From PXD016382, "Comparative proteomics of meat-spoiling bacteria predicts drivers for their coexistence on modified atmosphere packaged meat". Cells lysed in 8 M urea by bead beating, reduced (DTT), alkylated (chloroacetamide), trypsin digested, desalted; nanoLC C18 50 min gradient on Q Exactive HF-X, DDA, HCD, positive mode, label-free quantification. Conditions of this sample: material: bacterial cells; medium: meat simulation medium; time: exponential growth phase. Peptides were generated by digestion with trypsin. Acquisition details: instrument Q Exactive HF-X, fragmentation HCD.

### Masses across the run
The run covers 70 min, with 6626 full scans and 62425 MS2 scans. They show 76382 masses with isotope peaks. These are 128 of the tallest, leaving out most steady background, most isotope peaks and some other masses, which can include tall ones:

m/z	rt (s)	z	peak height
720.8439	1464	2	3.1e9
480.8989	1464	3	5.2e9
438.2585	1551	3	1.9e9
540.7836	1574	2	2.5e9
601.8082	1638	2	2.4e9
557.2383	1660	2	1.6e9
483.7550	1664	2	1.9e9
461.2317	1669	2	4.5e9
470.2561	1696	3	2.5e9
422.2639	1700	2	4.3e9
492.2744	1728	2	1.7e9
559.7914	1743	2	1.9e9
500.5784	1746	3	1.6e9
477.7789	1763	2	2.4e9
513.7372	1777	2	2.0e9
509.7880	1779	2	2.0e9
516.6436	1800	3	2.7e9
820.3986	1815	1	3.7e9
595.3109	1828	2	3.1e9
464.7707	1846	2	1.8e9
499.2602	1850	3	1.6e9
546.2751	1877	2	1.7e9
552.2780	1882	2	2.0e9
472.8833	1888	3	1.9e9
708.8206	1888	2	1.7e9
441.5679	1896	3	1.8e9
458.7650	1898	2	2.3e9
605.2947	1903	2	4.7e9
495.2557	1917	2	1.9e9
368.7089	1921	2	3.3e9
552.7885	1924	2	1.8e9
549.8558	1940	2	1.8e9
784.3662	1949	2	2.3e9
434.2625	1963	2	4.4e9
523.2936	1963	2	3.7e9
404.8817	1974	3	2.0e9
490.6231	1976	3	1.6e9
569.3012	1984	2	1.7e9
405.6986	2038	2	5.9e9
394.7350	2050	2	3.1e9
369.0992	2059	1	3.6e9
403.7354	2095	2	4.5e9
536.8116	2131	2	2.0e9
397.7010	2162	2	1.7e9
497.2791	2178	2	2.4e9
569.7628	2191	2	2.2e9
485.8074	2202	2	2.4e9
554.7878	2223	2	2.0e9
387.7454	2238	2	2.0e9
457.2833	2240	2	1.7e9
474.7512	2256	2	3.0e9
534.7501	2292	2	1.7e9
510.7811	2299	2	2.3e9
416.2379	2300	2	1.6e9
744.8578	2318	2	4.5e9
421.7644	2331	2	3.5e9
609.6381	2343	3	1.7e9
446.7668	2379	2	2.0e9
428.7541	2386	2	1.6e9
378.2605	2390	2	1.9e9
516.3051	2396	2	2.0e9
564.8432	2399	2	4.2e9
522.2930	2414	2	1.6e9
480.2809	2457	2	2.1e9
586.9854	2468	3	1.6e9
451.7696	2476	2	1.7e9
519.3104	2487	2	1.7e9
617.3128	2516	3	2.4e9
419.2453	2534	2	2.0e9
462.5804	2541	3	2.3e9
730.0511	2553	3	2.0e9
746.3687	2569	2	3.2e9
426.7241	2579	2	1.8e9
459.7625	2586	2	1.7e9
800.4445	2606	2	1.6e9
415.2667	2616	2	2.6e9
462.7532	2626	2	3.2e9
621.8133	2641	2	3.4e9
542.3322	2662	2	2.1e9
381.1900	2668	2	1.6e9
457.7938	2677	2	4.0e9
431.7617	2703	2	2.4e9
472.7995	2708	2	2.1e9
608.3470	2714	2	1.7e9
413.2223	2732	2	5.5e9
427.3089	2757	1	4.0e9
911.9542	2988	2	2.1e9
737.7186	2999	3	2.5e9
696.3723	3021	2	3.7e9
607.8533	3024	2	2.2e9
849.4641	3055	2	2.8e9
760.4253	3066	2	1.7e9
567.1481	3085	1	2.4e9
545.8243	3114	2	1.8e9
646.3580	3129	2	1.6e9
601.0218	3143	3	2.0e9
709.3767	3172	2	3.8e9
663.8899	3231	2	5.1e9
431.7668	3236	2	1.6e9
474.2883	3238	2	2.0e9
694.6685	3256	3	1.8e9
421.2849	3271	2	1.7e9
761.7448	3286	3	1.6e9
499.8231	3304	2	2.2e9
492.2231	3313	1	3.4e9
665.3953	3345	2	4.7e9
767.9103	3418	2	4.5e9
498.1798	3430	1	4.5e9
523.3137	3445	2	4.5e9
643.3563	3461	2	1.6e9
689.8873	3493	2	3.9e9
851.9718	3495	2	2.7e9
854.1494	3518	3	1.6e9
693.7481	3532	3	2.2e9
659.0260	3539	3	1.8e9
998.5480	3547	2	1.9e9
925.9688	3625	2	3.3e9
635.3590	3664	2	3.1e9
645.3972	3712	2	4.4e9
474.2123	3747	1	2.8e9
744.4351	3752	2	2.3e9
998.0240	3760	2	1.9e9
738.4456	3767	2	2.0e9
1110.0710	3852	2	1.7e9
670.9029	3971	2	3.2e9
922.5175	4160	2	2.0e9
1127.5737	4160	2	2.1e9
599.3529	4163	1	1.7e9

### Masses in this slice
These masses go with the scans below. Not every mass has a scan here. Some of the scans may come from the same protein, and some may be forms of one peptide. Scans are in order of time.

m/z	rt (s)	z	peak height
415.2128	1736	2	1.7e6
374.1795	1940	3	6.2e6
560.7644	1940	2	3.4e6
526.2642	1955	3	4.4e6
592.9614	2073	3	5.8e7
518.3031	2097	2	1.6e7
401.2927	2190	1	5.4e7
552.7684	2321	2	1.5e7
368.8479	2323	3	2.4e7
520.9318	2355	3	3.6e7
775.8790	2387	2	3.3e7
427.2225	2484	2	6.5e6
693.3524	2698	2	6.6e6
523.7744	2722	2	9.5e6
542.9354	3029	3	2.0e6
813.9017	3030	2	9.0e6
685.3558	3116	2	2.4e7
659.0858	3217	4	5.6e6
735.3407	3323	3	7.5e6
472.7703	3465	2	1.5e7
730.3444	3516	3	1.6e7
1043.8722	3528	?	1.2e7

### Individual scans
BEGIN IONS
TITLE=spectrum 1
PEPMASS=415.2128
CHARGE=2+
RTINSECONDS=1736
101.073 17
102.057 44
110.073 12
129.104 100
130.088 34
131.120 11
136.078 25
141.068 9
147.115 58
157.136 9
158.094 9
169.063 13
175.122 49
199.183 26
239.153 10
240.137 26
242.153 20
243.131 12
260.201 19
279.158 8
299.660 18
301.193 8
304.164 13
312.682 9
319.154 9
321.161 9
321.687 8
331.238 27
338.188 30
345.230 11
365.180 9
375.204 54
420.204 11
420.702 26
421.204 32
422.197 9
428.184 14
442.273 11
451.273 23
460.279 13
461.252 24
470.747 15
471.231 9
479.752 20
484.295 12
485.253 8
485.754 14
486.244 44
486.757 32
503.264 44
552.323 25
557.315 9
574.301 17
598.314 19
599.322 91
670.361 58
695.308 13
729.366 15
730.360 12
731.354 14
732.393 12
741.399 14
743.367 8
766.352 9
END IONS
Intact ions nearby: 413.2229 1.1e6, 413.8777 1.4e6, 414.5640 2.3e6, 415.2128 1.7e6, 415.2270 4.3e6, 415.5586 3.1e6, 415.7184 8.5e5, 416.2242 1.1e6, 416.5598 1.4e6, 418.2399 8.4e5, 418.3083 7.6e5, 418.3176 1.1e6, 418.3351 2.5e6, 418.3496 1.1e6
Best match: no confident match

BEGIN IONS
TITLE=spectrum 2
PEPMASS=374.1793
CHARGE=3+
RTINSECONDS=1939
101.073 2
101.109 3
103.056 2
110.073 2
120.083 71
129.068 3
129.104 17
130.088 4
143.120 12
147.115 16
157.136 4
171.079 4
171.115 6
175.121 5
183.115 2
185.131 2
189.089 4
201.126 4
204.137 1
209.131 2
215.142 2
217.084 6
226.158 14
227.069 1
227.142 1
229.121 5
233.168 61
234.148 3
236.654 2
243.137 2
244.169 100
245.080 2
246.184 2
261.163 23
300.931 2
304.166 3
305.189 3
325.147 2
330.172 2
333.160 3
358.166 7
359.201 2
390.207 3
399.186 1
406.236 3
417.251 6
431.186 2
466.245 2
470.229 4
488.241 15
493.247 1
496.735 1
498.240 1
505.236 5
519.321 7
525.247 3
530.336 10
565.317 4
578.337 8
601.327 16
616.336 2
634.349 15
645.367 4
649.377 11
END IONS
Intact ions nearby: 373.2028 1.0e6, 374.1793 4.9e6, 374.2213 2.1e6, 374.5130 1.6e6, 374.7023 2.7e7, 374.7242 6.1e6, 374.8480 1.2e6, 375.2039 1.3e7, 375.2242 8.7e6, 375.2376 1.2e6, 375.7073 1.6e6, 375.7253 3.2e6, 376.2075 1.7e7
Best match: AGLEDHFM[Oxidation]GK
Est. probability: 0.99
Fragment ions: 101.073 (a2); 101.109 (immonium K); 110.073 (immonium H); 120.083 (immonium F); 129.068 (b2); 129.104 (y1-18); 130.088 (y1-17); 147.115 (y1); 204.137 (y2); 431.186 (y7-18^2); 493.247 (y9-64^2); 496.735 (y8^2); 498.240 (y4); 525.247 (y9^2)

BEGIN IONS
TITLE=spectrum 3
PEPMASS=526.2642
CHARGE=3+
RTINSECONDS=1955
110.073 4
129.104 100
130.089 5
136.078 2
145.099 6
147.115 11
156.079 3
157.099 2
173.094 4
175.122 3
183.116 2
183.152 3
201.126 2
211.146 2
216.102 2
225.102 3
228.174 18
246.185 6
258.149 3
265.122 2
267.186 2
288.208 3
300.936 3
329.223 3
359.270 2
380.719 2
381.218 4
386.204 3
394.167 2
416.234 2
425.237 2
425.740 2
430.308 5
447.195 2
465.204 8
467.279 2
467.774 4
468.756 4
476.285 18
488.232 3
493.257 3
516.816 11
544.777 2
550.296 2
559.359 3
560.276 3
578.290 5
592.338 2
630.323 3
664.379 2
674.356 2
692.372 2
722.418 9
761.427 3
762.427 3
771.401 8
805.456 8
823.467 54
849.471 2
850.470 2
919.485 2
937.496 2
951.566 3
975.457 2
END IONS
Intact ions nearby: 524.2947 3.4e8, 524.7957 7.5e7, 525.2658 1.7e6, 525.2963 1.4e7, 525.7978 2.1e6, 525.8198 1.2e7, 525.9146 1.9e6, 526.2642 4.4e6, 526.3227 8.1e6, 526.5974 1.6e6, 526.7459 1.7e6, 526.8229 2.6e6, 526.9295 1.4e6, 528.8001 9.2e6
Best match: TANTTIGM[Oxidation]PGHFSAR
Est. probability: 0.90
Fragment ions: 110.073 (immonium H); 145.099 (a2); 173.094 (b2); 175.122 (y1); 386.204 (y7^2); 488.232 (y9^2); 544.777 (y10^2); 674.356 (y6); 771.401 (y7); 975.457 (y9)
Probable co-eluting peptide: VKTYEAIVK, 2+, precursor 525.82. Ions: 147.115 (y1); 228.174 (b2); 246.185 (y2); 329.223 (b3); 359.270 (y3); 430.308 (y4); 692.372 (b6); 722.418 (y6); 805.456 (b7); 823.467 (y7); 951.566 (y8)

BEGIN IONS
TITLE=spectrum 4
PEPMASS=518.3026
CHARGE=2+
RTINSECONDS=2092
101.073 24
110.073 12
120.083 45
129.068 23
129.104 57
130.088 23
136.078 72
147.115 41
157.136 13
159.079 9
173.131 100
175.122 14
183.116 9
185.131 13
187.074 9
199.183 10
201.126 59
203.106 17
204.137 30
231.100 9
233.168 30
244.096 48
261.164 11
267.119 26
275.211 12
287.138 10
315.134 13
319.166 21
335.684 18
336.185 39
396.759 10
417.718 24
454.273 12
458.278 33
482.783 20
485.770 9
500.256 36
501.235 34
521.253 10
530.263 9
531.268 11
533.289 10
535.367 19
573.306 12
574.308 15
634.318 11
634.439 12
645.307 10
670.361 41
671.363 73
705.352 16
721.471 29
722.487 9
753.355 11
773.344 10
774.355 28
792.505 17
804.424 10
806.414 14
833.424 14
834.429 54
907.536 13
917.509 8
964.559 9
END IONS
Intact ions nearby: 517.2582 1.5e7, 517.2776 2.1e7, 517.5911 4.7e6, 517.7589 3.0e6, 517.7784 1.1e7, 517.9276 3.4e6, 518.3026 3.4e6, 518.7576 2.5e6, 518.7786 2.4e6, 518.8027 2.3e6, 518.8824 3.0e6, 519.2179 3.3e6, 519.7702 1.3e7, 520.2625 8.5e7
Best match: AGDASVFLKK
Est. probability: 0.99
Fragment ions: 101.073 (a2); 120.083 (immonium F); 129.068 (b2); 129.104 (y1-18); 130.088 (y1-17); 147.115 (y1); 244.096 (b3); 275.211 (y2); 287.138 (a4); 315.134 (b4); 396.759 (y7^2); 454.273 (y8^2); 482.783 (y9^2); 501.235 (b6); 535.367 (y4); 634.439 (y5); 721.471 (y6); 792.505 (y7); 907.536 (y8); 964.559 (y9)
Probable co-eluting peptide: TVYPDSPVR, 2+, precursor 517.27. Ions: 175.122 (y1); 201.126 (b2); 458.278 (y4); 573.306 (y5); 670.361 (y6); 833.424 (y7)

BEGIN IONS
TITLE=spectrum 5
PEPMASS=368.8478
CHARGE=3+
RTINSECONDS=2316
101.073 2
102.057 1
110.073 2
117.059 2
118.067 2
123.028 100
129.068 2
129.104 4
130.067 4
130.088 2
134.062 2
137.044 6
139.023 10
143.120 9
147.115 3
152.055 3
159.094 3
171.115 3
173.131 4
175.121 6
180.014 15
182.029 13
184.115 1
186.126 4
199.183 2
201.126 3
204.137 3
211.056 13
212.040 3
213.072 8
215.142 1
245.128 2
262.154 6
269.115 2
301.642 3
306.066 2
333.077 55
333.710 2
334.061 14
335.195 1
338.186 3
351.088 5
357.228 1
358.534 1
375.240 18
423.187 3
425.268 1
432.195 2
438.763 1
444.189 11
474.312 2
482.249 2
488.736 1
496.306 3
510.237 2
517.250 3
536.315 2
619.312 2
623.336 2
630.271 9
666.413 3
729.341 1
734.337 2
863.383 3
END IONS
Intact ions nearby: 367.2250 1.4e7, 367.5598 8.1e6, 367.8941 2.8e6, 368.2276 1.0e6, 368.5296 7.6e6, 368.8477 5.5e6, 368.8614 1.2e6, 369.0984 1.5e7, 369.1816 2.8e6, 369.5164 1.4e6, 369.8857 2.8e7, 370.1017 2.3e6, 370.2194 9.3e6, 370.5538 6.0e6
Compared with scan 2, this peptide measures about 15.99 Da lighter. Recurring here: scan 2's b2, y1 and y2. Shifted by that mass, divided by the ion's charge: scan 2's y4 to 482.249, y8^2 to 488.736, y9^2 to 517.250.
Best match: AGLEDHFMGK
Est. probability: 0.90
Fragment ions: 101.073 (a2); 102.057 (immonium E); 110.073 (immonium H); 129.068 (b2); 129.104 (y1-18); 130.088 (y1-17); 147.115 (y1); 186.126 (y2-18); 204.137 (y2); 301.642 (y5-17^2); 423.187 (y7-18^2); 432.195 (y7^2); 482.249 (y4); 488.736 (y8^2); 517.250 (y9^2); 619.312 (y5); 734.337 (y6); 863.383 (y7)

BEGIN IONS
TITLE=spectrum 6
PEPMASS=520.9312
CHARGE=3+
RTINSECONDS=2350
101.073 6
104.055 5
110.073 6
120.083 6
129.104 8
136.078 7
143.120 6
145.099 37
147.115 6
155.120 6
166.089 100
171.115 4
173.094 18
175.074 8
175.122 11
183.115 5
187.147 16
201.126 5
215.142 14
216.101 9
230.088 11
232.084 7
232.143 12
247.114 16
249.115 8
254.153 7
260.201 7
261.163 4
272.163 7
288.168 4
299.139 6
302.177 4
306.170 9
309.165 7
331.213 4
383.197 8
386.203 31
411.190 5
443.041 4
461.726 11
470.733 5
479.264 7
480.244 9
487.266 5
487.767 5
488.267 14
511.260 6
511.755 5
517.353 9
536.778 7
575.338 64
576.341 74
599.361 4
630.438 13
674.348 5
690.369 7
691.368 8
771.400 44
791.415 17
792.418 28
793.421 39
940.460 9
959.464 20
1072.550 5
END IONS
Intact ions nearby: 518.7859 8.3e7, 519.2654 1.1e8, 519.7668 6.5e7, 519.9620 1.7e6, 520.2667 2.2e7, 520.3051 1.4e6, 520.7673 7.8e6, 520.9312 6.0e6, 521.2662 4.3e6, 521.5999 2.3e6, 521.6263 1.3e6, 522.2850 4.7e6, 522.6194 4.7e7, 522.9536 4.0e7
Against scan 3, the neutral mass is about 16.00 Da lighter. Shared peaks include scan 3's b2, y1, y6, y7 and y7^2. Shifted by that mass, divided by the ion's charge: scan 3's y9 to 959.464, y10^2 to 536.778.
Best match: TANTTIGMPGHFSAR
Est. probability: 0.99
Fragment ions: 104.055 (immonium M); 110.073 (immonium H); 120.083 (immonium F); 145.099 (a2); 173.094 (b2); 175.122 (y1); 254.153 (internal-TIG-18); 272.163 (internal-TIG); 309.165 (y5^2); 386.203 (y7^2); 536.778 (y10^2); 674.348 (y6); 771.400 (y7); 959.464 (y9); 1072.550 (y10)

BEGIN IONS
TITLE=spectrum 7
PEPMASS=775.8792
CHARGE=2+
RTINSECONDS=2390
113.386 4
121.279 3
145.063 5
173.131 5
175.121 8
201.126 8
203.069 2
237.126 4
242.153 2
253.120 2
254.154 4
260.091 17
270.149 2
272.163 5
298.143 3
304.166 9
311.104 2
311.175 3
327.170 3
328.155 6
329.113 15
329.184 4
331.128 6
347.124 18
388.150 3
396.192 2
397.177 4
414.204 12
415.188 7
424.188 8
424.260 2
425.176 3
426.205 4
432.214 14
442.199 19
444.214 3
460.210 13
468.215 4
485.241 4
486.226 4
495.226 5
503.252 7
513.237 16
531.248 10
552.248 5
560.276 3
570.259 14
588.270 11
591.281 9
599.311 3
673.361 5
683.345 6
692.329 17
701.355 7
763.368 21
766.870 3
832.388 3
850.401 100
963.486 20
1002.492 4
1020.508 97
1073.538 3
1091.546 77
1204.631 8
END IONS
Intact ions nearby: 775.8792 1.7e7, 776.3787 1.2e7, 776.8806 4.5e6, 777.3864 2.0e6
Best match: SGDSLAGISATSAEER
Est. probability: 0.99
Fragment ions: 145.063 (b2); 173.131 (internal-SL-28); 175.121 (y1); 201.126 (internal-SL); 203.069 (internal-DS); 242.153 (internal-LAG); 254.154 (internal-SLA-18); 260.091 (b3); 272.163 (internal-SLA); 304.166 (y2); 329.113 (b4-18); 329.184 (internal-SLAG); 347.124 (b4); 432.214 (a5); 442.199 (b5-18); 460.210 (b5); 503.252 (a6); 513.237 (b6-18); 531.248 (b6); 560.276 (a7); 570.259 (b7-18); 588.270 (b7); 591.281 (y5); 673.361 (a8); 683.345 (b8-18); 692.329 (y6); 701.355 (b8); 763.368 (y7); 766.870 (precursor-18^2); 832.388 (y8-18); 850.401 (y8); 963.486 (y9); 1002.492 (y10-18); 1020.508 (y10); 1073.538 (y11-18); 1091.546 (y11); 1204.631 (y12)

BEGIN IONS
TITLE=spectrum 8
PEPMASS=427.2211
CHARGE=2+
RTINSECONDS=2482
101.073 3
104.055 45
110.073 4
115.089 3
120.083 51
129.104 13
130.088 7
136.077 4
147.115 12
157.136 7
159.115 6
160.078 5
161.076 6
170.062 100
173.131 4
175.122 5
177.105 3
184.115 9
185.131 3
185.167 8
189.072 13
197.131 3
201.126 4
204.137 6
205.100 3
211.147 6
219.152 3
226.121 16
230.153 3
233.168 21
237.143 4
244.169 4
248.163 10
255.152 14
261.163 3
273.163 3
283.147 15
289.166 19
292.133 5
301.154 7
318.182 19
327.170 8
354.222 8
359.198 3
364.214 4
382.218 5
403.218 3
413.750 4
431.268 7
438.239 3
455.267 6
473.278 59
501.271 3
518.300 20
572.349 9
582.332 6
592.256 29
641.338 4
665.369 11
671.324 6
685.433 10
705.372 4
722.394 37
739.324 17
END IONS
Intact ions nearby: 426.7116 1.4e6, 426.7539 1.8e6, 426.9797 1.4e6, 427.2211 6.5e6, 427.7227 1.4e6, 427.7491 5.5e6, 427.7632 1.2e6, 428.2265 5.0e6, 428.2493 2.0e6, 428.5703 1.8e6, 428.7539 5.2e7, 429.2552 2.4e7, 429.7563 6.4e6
Best match: MGFSINGK
Est. probability: 0.99
Fragment ions: 104.055 (immonium M); 120.083 (immonium F); 129.104 (y1-18); 130.088 (y1-17); 147.115 (y1); 161.076 (a2); 189.072 (b2); 204.137 (y2); 292.133 (internal-GFS); 301.154 (y3-17); 318.182 (y3); 431.268 (y4); 501.271 (y5-17); 518.300 (y5); 665.369 (y6); 705.372 (y7-17); 722.394 (y7)

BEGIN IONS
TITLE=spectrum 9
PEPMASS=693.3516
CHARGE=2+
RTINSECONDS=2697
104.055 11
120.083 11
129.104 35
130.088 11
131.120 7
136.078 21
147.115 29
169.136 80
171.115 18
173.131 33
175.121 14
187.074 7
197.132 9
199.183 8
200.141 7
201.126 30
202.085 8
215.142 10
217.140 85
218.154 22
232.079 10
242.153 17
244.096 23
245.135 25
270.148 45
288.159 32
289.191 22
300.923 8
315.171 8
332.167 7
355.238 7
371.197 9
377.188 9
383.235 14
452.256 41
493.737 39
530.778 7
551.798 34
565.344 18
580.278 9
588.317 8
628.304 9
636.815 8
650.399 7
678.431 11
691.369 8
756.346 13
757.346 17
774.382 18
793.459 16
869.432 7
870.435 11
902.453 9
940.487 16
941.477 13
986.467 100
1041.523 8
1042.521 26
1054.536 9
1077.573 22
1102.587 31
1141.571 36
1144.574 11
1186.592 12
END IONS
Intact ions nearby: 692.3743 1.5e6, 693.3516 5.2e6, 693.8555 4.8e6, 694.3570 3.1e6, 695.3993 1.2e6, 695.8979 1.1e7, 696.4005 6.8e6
Best match: LMSNM[Oxidation]DLIYAAK
Est. probability: 0.99
Fragment ions: 104.055 (immonium M); 129.104 (y1-18); 130.088 (y1-17); 136.078 (immonium Y); 147.115 (y1); 200.141 (y2-18); 201.126 (y2-17); 217.140 (a2); 218.154 (y2); 245.135 (b2); 289.191 (y3); 332.167 (b3); 452.256 (y4); 565.344 (y5); 628.304 (y11-17^2); 636.815 (y11^2); 678.431 (y6); 793.459 (y7); 940.487 (y8); 1054.536 (y9); 1077.573 (y10-64); 1141.571 (y10)
Probable co-eluting peptide: DAGVTAIGYETMR, 2+, precursor 692.34. Ions: 175.121 (y1); 187.074 (b2); 244.096 (b3); 756.346 (y6); 869.432 (y7); 1041.523 (y9)

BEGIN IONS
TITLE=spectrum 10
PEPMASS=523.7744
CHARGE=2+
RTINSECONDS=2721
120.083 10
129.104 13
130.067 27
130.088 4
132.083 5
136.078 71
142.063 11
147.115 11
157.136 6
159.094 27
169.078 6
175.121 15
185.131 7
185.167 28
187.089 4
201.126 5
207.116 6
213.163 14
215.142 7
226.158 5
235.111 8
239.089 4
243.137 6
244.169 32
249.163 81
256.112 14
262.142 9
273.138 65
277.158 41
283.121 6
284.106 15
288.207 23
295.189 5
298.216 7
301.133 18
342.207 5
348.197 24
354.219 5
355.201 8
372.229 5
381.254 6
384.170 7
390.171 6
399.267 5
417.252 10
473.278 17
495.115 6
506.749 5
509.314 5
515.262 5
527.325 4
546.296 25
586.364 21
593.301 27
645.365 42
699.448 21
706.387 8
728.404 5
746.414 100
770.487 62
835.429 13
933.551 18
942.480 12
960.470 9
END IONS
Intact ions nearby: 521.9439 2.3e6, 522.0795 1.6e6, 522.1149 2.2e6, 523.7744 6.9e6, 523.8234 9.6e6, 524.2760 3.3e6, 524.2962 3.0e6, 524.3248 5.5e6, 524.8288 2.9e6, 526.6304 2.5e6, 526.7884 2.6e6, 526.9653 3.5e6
Best match: NWTVEELR
Est. probability: 0.99
Fragment ions: 159.094 (immonium W); 175.121 (y1); 273.138 (a2); 283.121 (b2-18); 284.106 (b2-17); 288.207 (y2); 301.133 (b2); 384.170 (b3-18); 417.252 (y3); 515.262 (precursor-17^2); 546.296 (y4); 645.365 (y5); 728.404 (y6-18); 746.414 (y6)
Probable co-eluting peptide: IYALLTQPK, 2+, precursor 523.82. Ions: 147.115 (y1); 244.169 (y2); 277.158 (b2); 348.197 (b3); 372.229 (y3); 473.278 (y4); 586.364 (y5); 699.448 (y6); 770.487 (y7); 933.551 (y8)

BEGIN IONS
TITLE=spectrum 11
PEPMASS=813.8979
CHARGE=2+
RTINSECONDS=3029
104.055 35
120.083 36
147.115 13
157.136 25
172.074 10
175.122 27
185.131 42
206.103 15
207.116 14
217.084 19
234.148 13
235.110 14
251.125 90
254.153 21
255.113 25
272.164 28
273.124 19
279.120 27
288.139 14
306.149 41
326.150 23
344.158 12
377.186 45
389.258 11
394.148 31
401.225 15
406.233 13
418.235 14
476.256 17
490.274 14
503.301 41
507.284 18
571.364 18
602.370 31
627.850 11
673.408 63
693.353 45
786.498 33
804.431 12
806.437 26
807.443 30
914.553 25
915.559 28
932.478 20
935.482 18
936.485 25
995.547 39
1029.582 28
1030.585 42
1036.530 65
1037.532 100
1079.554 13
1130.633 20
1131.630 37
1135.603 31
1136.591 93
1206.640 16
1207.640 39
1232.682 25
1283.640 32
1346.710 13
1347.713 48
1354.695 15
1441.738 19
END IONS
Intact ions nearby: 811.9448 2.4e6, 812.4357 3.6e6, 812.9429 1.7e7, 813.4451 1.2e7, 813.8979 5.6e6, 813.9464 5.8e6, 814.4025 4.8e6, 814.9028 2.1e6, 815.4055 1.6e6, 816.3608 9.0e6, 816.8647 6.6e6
Best match: GNTAFGFNATDIAEAK
Est. probability: 0.90
Fragment ions: 120.083 (immonium F); 147.115 (y1); 172.074 (b2); 255.113 (b3-18); 273.124 (b3); 326.150 (b4-18); 344.158 (b4); 418.235 (y4); 932.478 (y9); 1079.554 (y10); 1136.591 (y11); 1283.640 (y12); 1354.695 (y13)
Probable co-eluting peptide: MFDTTDQLAVNTIR, 2+, precursor 812.92. Ions: 175.122 (y1); 279.120 (b2); 389.258 (y3); 394.148 (b3); 503.301 (y4); 602.370 (y5); 673.408 (y6); 786.498 (y7); 914.553 (y8); 1029.582 (y9); 1130.633 (y10); 1346.710 (y12)

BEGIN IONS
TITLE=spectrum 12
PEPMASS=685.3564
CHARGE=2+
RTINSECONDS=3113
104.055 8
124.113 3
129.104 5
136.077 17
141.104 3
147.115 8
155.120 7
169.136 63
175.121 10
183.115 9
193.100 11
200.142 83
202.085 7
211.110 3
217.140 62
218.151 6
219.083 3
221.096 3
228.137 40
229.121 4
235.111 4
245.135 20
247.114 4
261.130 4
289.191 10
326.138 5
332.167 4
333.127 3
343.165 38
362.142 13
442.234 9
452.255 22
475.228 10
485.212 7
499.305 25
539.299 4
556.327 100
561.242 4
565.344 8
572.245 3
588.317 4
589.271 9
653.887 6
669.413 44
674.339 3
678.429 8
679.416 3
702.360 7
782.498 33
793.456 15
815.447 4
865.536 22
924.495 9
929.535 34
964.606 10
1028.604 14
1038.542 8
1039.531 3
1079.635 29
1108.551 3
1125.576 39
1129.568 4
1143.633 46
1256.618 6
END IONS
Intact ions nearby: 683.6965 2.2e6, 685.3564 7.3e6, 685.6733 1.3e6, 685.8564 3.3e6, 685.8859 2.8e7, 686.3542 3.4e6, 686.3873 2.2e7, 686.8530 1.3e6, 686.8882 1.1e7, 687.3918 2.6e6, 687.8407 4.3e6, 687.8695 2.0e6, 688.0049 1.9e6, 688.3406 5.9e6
Against scan 9, this peptide measures about 15.99 Da lighter. Recurring here: scan 9's b3, y1, y2, y3, y4, y5, y6 and y7. Moved by the same mass: scan 9's y8 to 924.495, y9 to 1038.542, y10 to 1125.576.
Best match: LMSNMDLIYAAK
Est. probability: 0.99
Fragment ions: 104.055 (immonium M); 129.104 (y1-18); 136.077 (immonium Y); 147.115 (y1); 200.142 (y2-18); 217.140 (a2); 218.151 (y2); 245.135 (b2); 289.191 (y3); 332.167 (b3); 333.127 (internal-MSN); 452.255 (y4); 565.344 (y5); 678.429 (y6); 793.456 (y7); 924.495 (y8); 1038.542 (y9); 1108.551 (y10-17); 1125.576 (y10); 1256.618 (y11)
Probable co-eluting peptide: NIDVM[Oxidation]LLGPQVR, 2+, precursor 685.89. Ions: 175.121 (y1); 228.137 (b2); 343.165 (b3); 442.234 (b4); 499.305 (y4); 556.327 (y5); 589.271 (b5); 669.413 (y6); 702.360 (b6); 782.498 (y7); 815.447 (b7); 929.535 (y8); 1028.604 (y9); 1143.633 (y10)

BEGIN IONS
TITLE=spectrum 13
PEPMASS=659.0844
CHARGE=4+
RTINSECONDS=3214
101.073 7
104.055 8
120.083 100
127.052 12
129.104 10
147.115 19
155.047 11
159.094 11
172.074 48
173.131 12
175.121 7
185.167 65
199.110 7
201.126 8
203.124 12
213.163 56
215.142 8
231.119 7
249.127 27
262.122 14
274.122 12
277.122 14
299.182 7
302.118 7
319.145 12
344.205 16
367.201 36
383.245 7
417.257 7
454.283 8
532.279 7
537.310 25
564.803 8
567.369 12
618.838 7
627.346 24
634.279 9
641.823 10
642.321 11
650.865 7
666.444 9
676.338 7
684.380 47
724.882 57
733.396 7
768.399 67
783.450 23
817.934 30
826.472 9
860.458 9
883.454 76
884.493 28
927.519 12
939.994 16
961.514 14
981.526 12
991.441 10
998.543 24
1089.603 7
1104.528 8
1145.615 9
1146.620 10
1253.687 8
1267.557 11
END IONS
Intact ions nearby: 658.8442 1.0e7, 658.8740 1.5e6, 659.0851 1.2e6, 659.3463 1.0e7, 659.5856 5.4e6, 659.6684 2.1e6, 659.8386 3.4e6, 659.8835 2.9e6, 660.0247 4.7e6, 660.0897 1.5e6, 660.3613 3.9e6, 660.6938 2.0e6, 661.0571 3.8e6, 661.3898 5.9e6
Best match: FEDFRQEWEIPTQTC[Carbamidomethyl]VLAHVK
Est. probability: 0.90
Fragment ions: 101.073 (immonium Q); 120.083 (immonium F); 129.104 (y1-18); 147.115 (y1); 159.094 (immonium W); 249.127 (a2); 277.122 (b2); 383.245 (y3); 454.283 (y4); 567.369 (y5); 618.838 (y11-17^2); 627.346 (y11^2); 634.279 (b9^2); 666.444 (y6); 826.472 (y7); 927.519 (y8); 1253.687 (y11); 1267.557 (b9)
Probable co-eluting peptide: GNFNTVFGIGYK, 2+, precursor 658.84. Ions: 172.074 (b2); 319.145 (b3); 367.201 (y3); 537.310 (y5); 684.380 (y6); 783.450 (y7); 998.543 (y9); 1145.615 (y10)

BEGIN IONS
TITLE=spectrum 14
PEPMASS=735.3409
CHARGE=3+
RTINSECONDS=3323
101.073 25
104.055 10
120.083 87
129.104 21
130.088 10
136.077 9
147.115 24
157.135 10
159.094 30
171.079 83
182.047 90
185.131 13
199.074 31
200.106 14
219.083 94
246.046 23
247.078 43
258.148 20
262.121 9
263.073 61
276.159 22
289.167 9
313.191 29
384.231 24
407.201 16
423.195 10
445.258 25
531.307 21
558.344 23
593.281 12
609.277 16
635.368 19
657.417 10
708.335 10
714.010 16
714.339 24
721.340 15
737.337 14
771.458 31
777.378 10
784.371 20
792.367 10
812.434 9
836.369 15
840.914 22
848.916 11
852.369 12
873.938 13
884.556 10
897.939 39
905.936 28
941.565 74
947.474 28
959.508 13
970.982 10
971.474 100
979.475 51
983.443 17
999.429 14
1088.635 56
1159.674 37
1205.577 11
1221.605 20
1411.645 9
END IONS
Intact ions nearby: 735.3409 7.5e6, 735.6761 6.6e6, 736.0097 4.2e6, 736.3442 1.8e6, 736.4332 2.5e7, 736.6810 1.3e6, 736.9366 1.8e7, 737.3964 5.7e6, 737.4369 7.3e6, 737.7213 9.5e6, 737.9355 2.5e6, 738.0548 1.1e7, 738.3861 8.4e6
Best match: DM[Oxidation]FNLRPTTEFDQWMEK
Est. probability: 0.65
Other possibilities: DMFNLRPTTEFDQWM[Oxidation]EK, probability 0.30
The doubt is over which residue is modified.
Fragment ions, taking the likeliest candidate: 101.073 (immonium Q); 104.055 (immonium M); 120.083 (immonium F); 129.104 (y1-18); 130.088 (y1-17); 147.115 (y1); 159.094 (immonium W); 199.074 (b2-64); 258.148 (y2-18); 263.073 (b2); 276.159 (y2); 407.201 (y3); 531.307 (internal-FNLR); 593.281 (y4); 714.010 (precursor-64^3); 714.339 (precursor-64^3+i); 721.340 (y5); 784.371 (y12^2); 836.369 (y6); 840.914 (y13^2); 897.939 (y14^2); 971.474 (y15^2); 983.443 (y7); 1411.645 (y11)

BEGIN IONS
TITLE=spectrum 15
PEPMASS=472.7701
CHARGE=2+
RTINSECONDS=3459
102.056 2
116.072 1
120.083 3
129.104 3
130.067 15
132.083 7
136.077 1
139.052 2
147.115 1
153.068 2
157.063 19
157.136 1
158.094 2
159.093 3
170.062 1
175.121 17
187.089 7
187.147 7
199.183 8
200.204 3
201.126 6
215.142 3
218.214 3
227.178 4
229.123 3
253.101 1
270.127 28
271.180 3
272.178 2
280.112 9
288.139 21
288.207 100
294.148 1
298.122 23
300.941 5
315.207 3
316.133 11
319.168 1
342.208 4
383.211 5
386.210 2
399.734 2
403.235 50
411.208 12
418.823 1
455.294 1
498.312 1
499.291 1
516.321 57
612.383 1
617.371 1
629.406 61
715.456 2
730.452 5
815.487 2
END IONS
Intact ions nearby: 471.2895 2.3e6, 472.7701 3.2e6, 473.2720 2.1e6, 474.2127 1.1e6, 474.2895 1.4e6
Best match: EWLLDLR
Est. probability: 0.99
Fragment ions: 102.056 (a1); 158.094 (y1-17); 159.093 (immonium W); 175.121 (y1); 199.183 (internal-LL-28); 201.126 (internal-LD-28); 227.178 (internal-LL); 229.123 (internal-LD); 271.180 (y2-17); 288.139 (a2); 288.207 (y2); 298.122 (b2-18); 315.207 (y5^2); 316.133 (b2); 342.208 (internal-LLD); 386.210 (y3-17); 399.734 (y6-17^2); 403.235 (y3); 411.208 (b3-18); 455.294 (internal-LLDL); 498.312 (y4-18); 499.291 (y4-17); 516.321 (y4); 612.383 (y5-17); 629.406 (y5); 815.487 (y6)

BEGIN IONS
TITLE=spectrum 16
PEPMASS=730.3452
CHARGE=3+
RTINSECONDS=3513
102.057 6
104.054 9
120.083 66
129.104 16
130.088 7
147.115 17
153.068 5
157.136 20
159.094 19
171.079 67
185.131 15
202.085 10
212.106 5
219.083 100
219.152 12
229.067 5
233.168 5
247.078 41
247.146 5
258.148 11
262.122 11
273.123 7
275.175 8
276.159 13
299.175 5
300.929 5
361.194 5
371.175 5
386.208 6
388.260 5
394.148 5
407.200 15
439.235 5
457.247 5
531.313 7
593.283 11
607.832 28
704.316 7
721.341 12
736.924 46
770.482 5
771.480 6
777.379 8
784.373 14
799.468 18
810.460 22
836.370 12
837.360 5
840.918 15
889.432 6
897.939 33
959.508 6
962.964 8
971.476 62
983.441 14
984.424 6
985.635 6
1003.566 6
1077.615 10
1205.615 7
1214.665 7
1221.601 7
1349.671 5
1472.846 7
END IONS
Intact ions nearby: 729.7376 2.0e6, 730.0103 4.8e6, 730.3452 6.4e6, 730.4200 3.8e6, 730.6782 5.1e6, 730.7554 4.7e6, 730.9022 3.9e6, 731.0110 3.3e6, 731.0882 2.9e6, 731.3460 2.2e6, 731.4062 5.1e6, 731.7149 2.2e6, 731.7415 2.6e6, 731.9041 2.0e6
Best match: DMFNLRPTTEFDQWMEK isolated at M+1
Est. probability: 0.99
Fragment ions: 102.057 (immonium E); 104.054 (immonium M); 120.083 (immonium F); 129.104 (y1-18); 130.088 (y1-17); 147.115 (y1); 159.094 (immonium W); 219.083 (a2); 229.067 (b2-18); 247.078 (b2); 258.148 (y2-18); 262.122 (internal-FN); 276.159 (y2); 394.148 (b3); 407.200 (y3); 531.313 (internal-FNLR); 593.283 (y4); 704.316 (y5-17); 721.341 (y5); 777.379 (b6); 784.373 (y12^2); 836.370 (y6); 840.918 (y13^2); 889.432 (y14-17^2); 897.939 (y14^2); 962.964 (y15-17^2); 971.476 (y15^2); 983.441 (y7)

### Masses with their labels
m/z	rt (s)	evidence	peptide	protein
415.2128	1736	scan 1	unknown	-
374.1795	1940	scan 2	AGLEDHFM[Oxidation]GK	eutB
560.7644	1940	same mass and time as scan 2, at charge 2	AGLEDHFM[Oxidation]GK	eutB
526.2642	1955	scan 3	TANTTIGM[Oxidation]PGHFSAR	eutB
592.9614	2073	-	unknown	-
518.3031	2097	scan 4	AGDASVFLKK	eutB
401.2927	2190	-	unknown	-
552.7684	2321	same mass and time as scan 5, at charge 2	AGLEDHFMGK	eutB
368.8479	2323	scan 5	AGLEDHFMGK	eutB
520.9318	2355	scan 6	TANTTIGMPGHFSAR	eutB
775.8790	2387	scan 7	SGDSLAGISATSAEER	eutB
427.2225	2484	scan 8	MGFSINGK	eutB
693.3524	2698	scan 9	LMSNM[Oxidation]DLIYAAK	eutB
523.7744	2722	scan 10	NWTVEELR	eutB
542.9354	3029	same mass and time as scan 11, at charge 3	GNTAFGFNATDIAEAK	eutB
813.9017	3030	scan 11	GNTAFGFNATDIAEAK	eutB
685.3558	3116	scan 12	LMSNMDLIYAAK	eutB
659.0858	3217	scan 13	FEDFRQEWEIPTQTC[Carbamidomethyl]VLAHVK	eutB
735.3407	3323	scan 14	DM[Oxidation]FNLRPTTEFDQWMEK (site uncertain)	eutB
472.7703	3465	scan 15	EWLLDLR	eutB
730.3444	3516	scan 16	DMFNLRPTTEFDQWMEK isolated at M+1	eutB
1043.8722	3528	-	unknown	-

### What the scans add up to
- Scans 2, 3, 4, 5, 6, 7, 8, 9, 10, 11, 12, 13, 14, 15 and 16: 11 peptides of Ethanolamine ammonia-lyase large subunit (eutB, A0AAW9JR96). These scans cover residues 29-44, 90-104, 128-139, 146-160, 209-229, 254-269, 344-353, 417-441 and 446-455 of its 455 residues.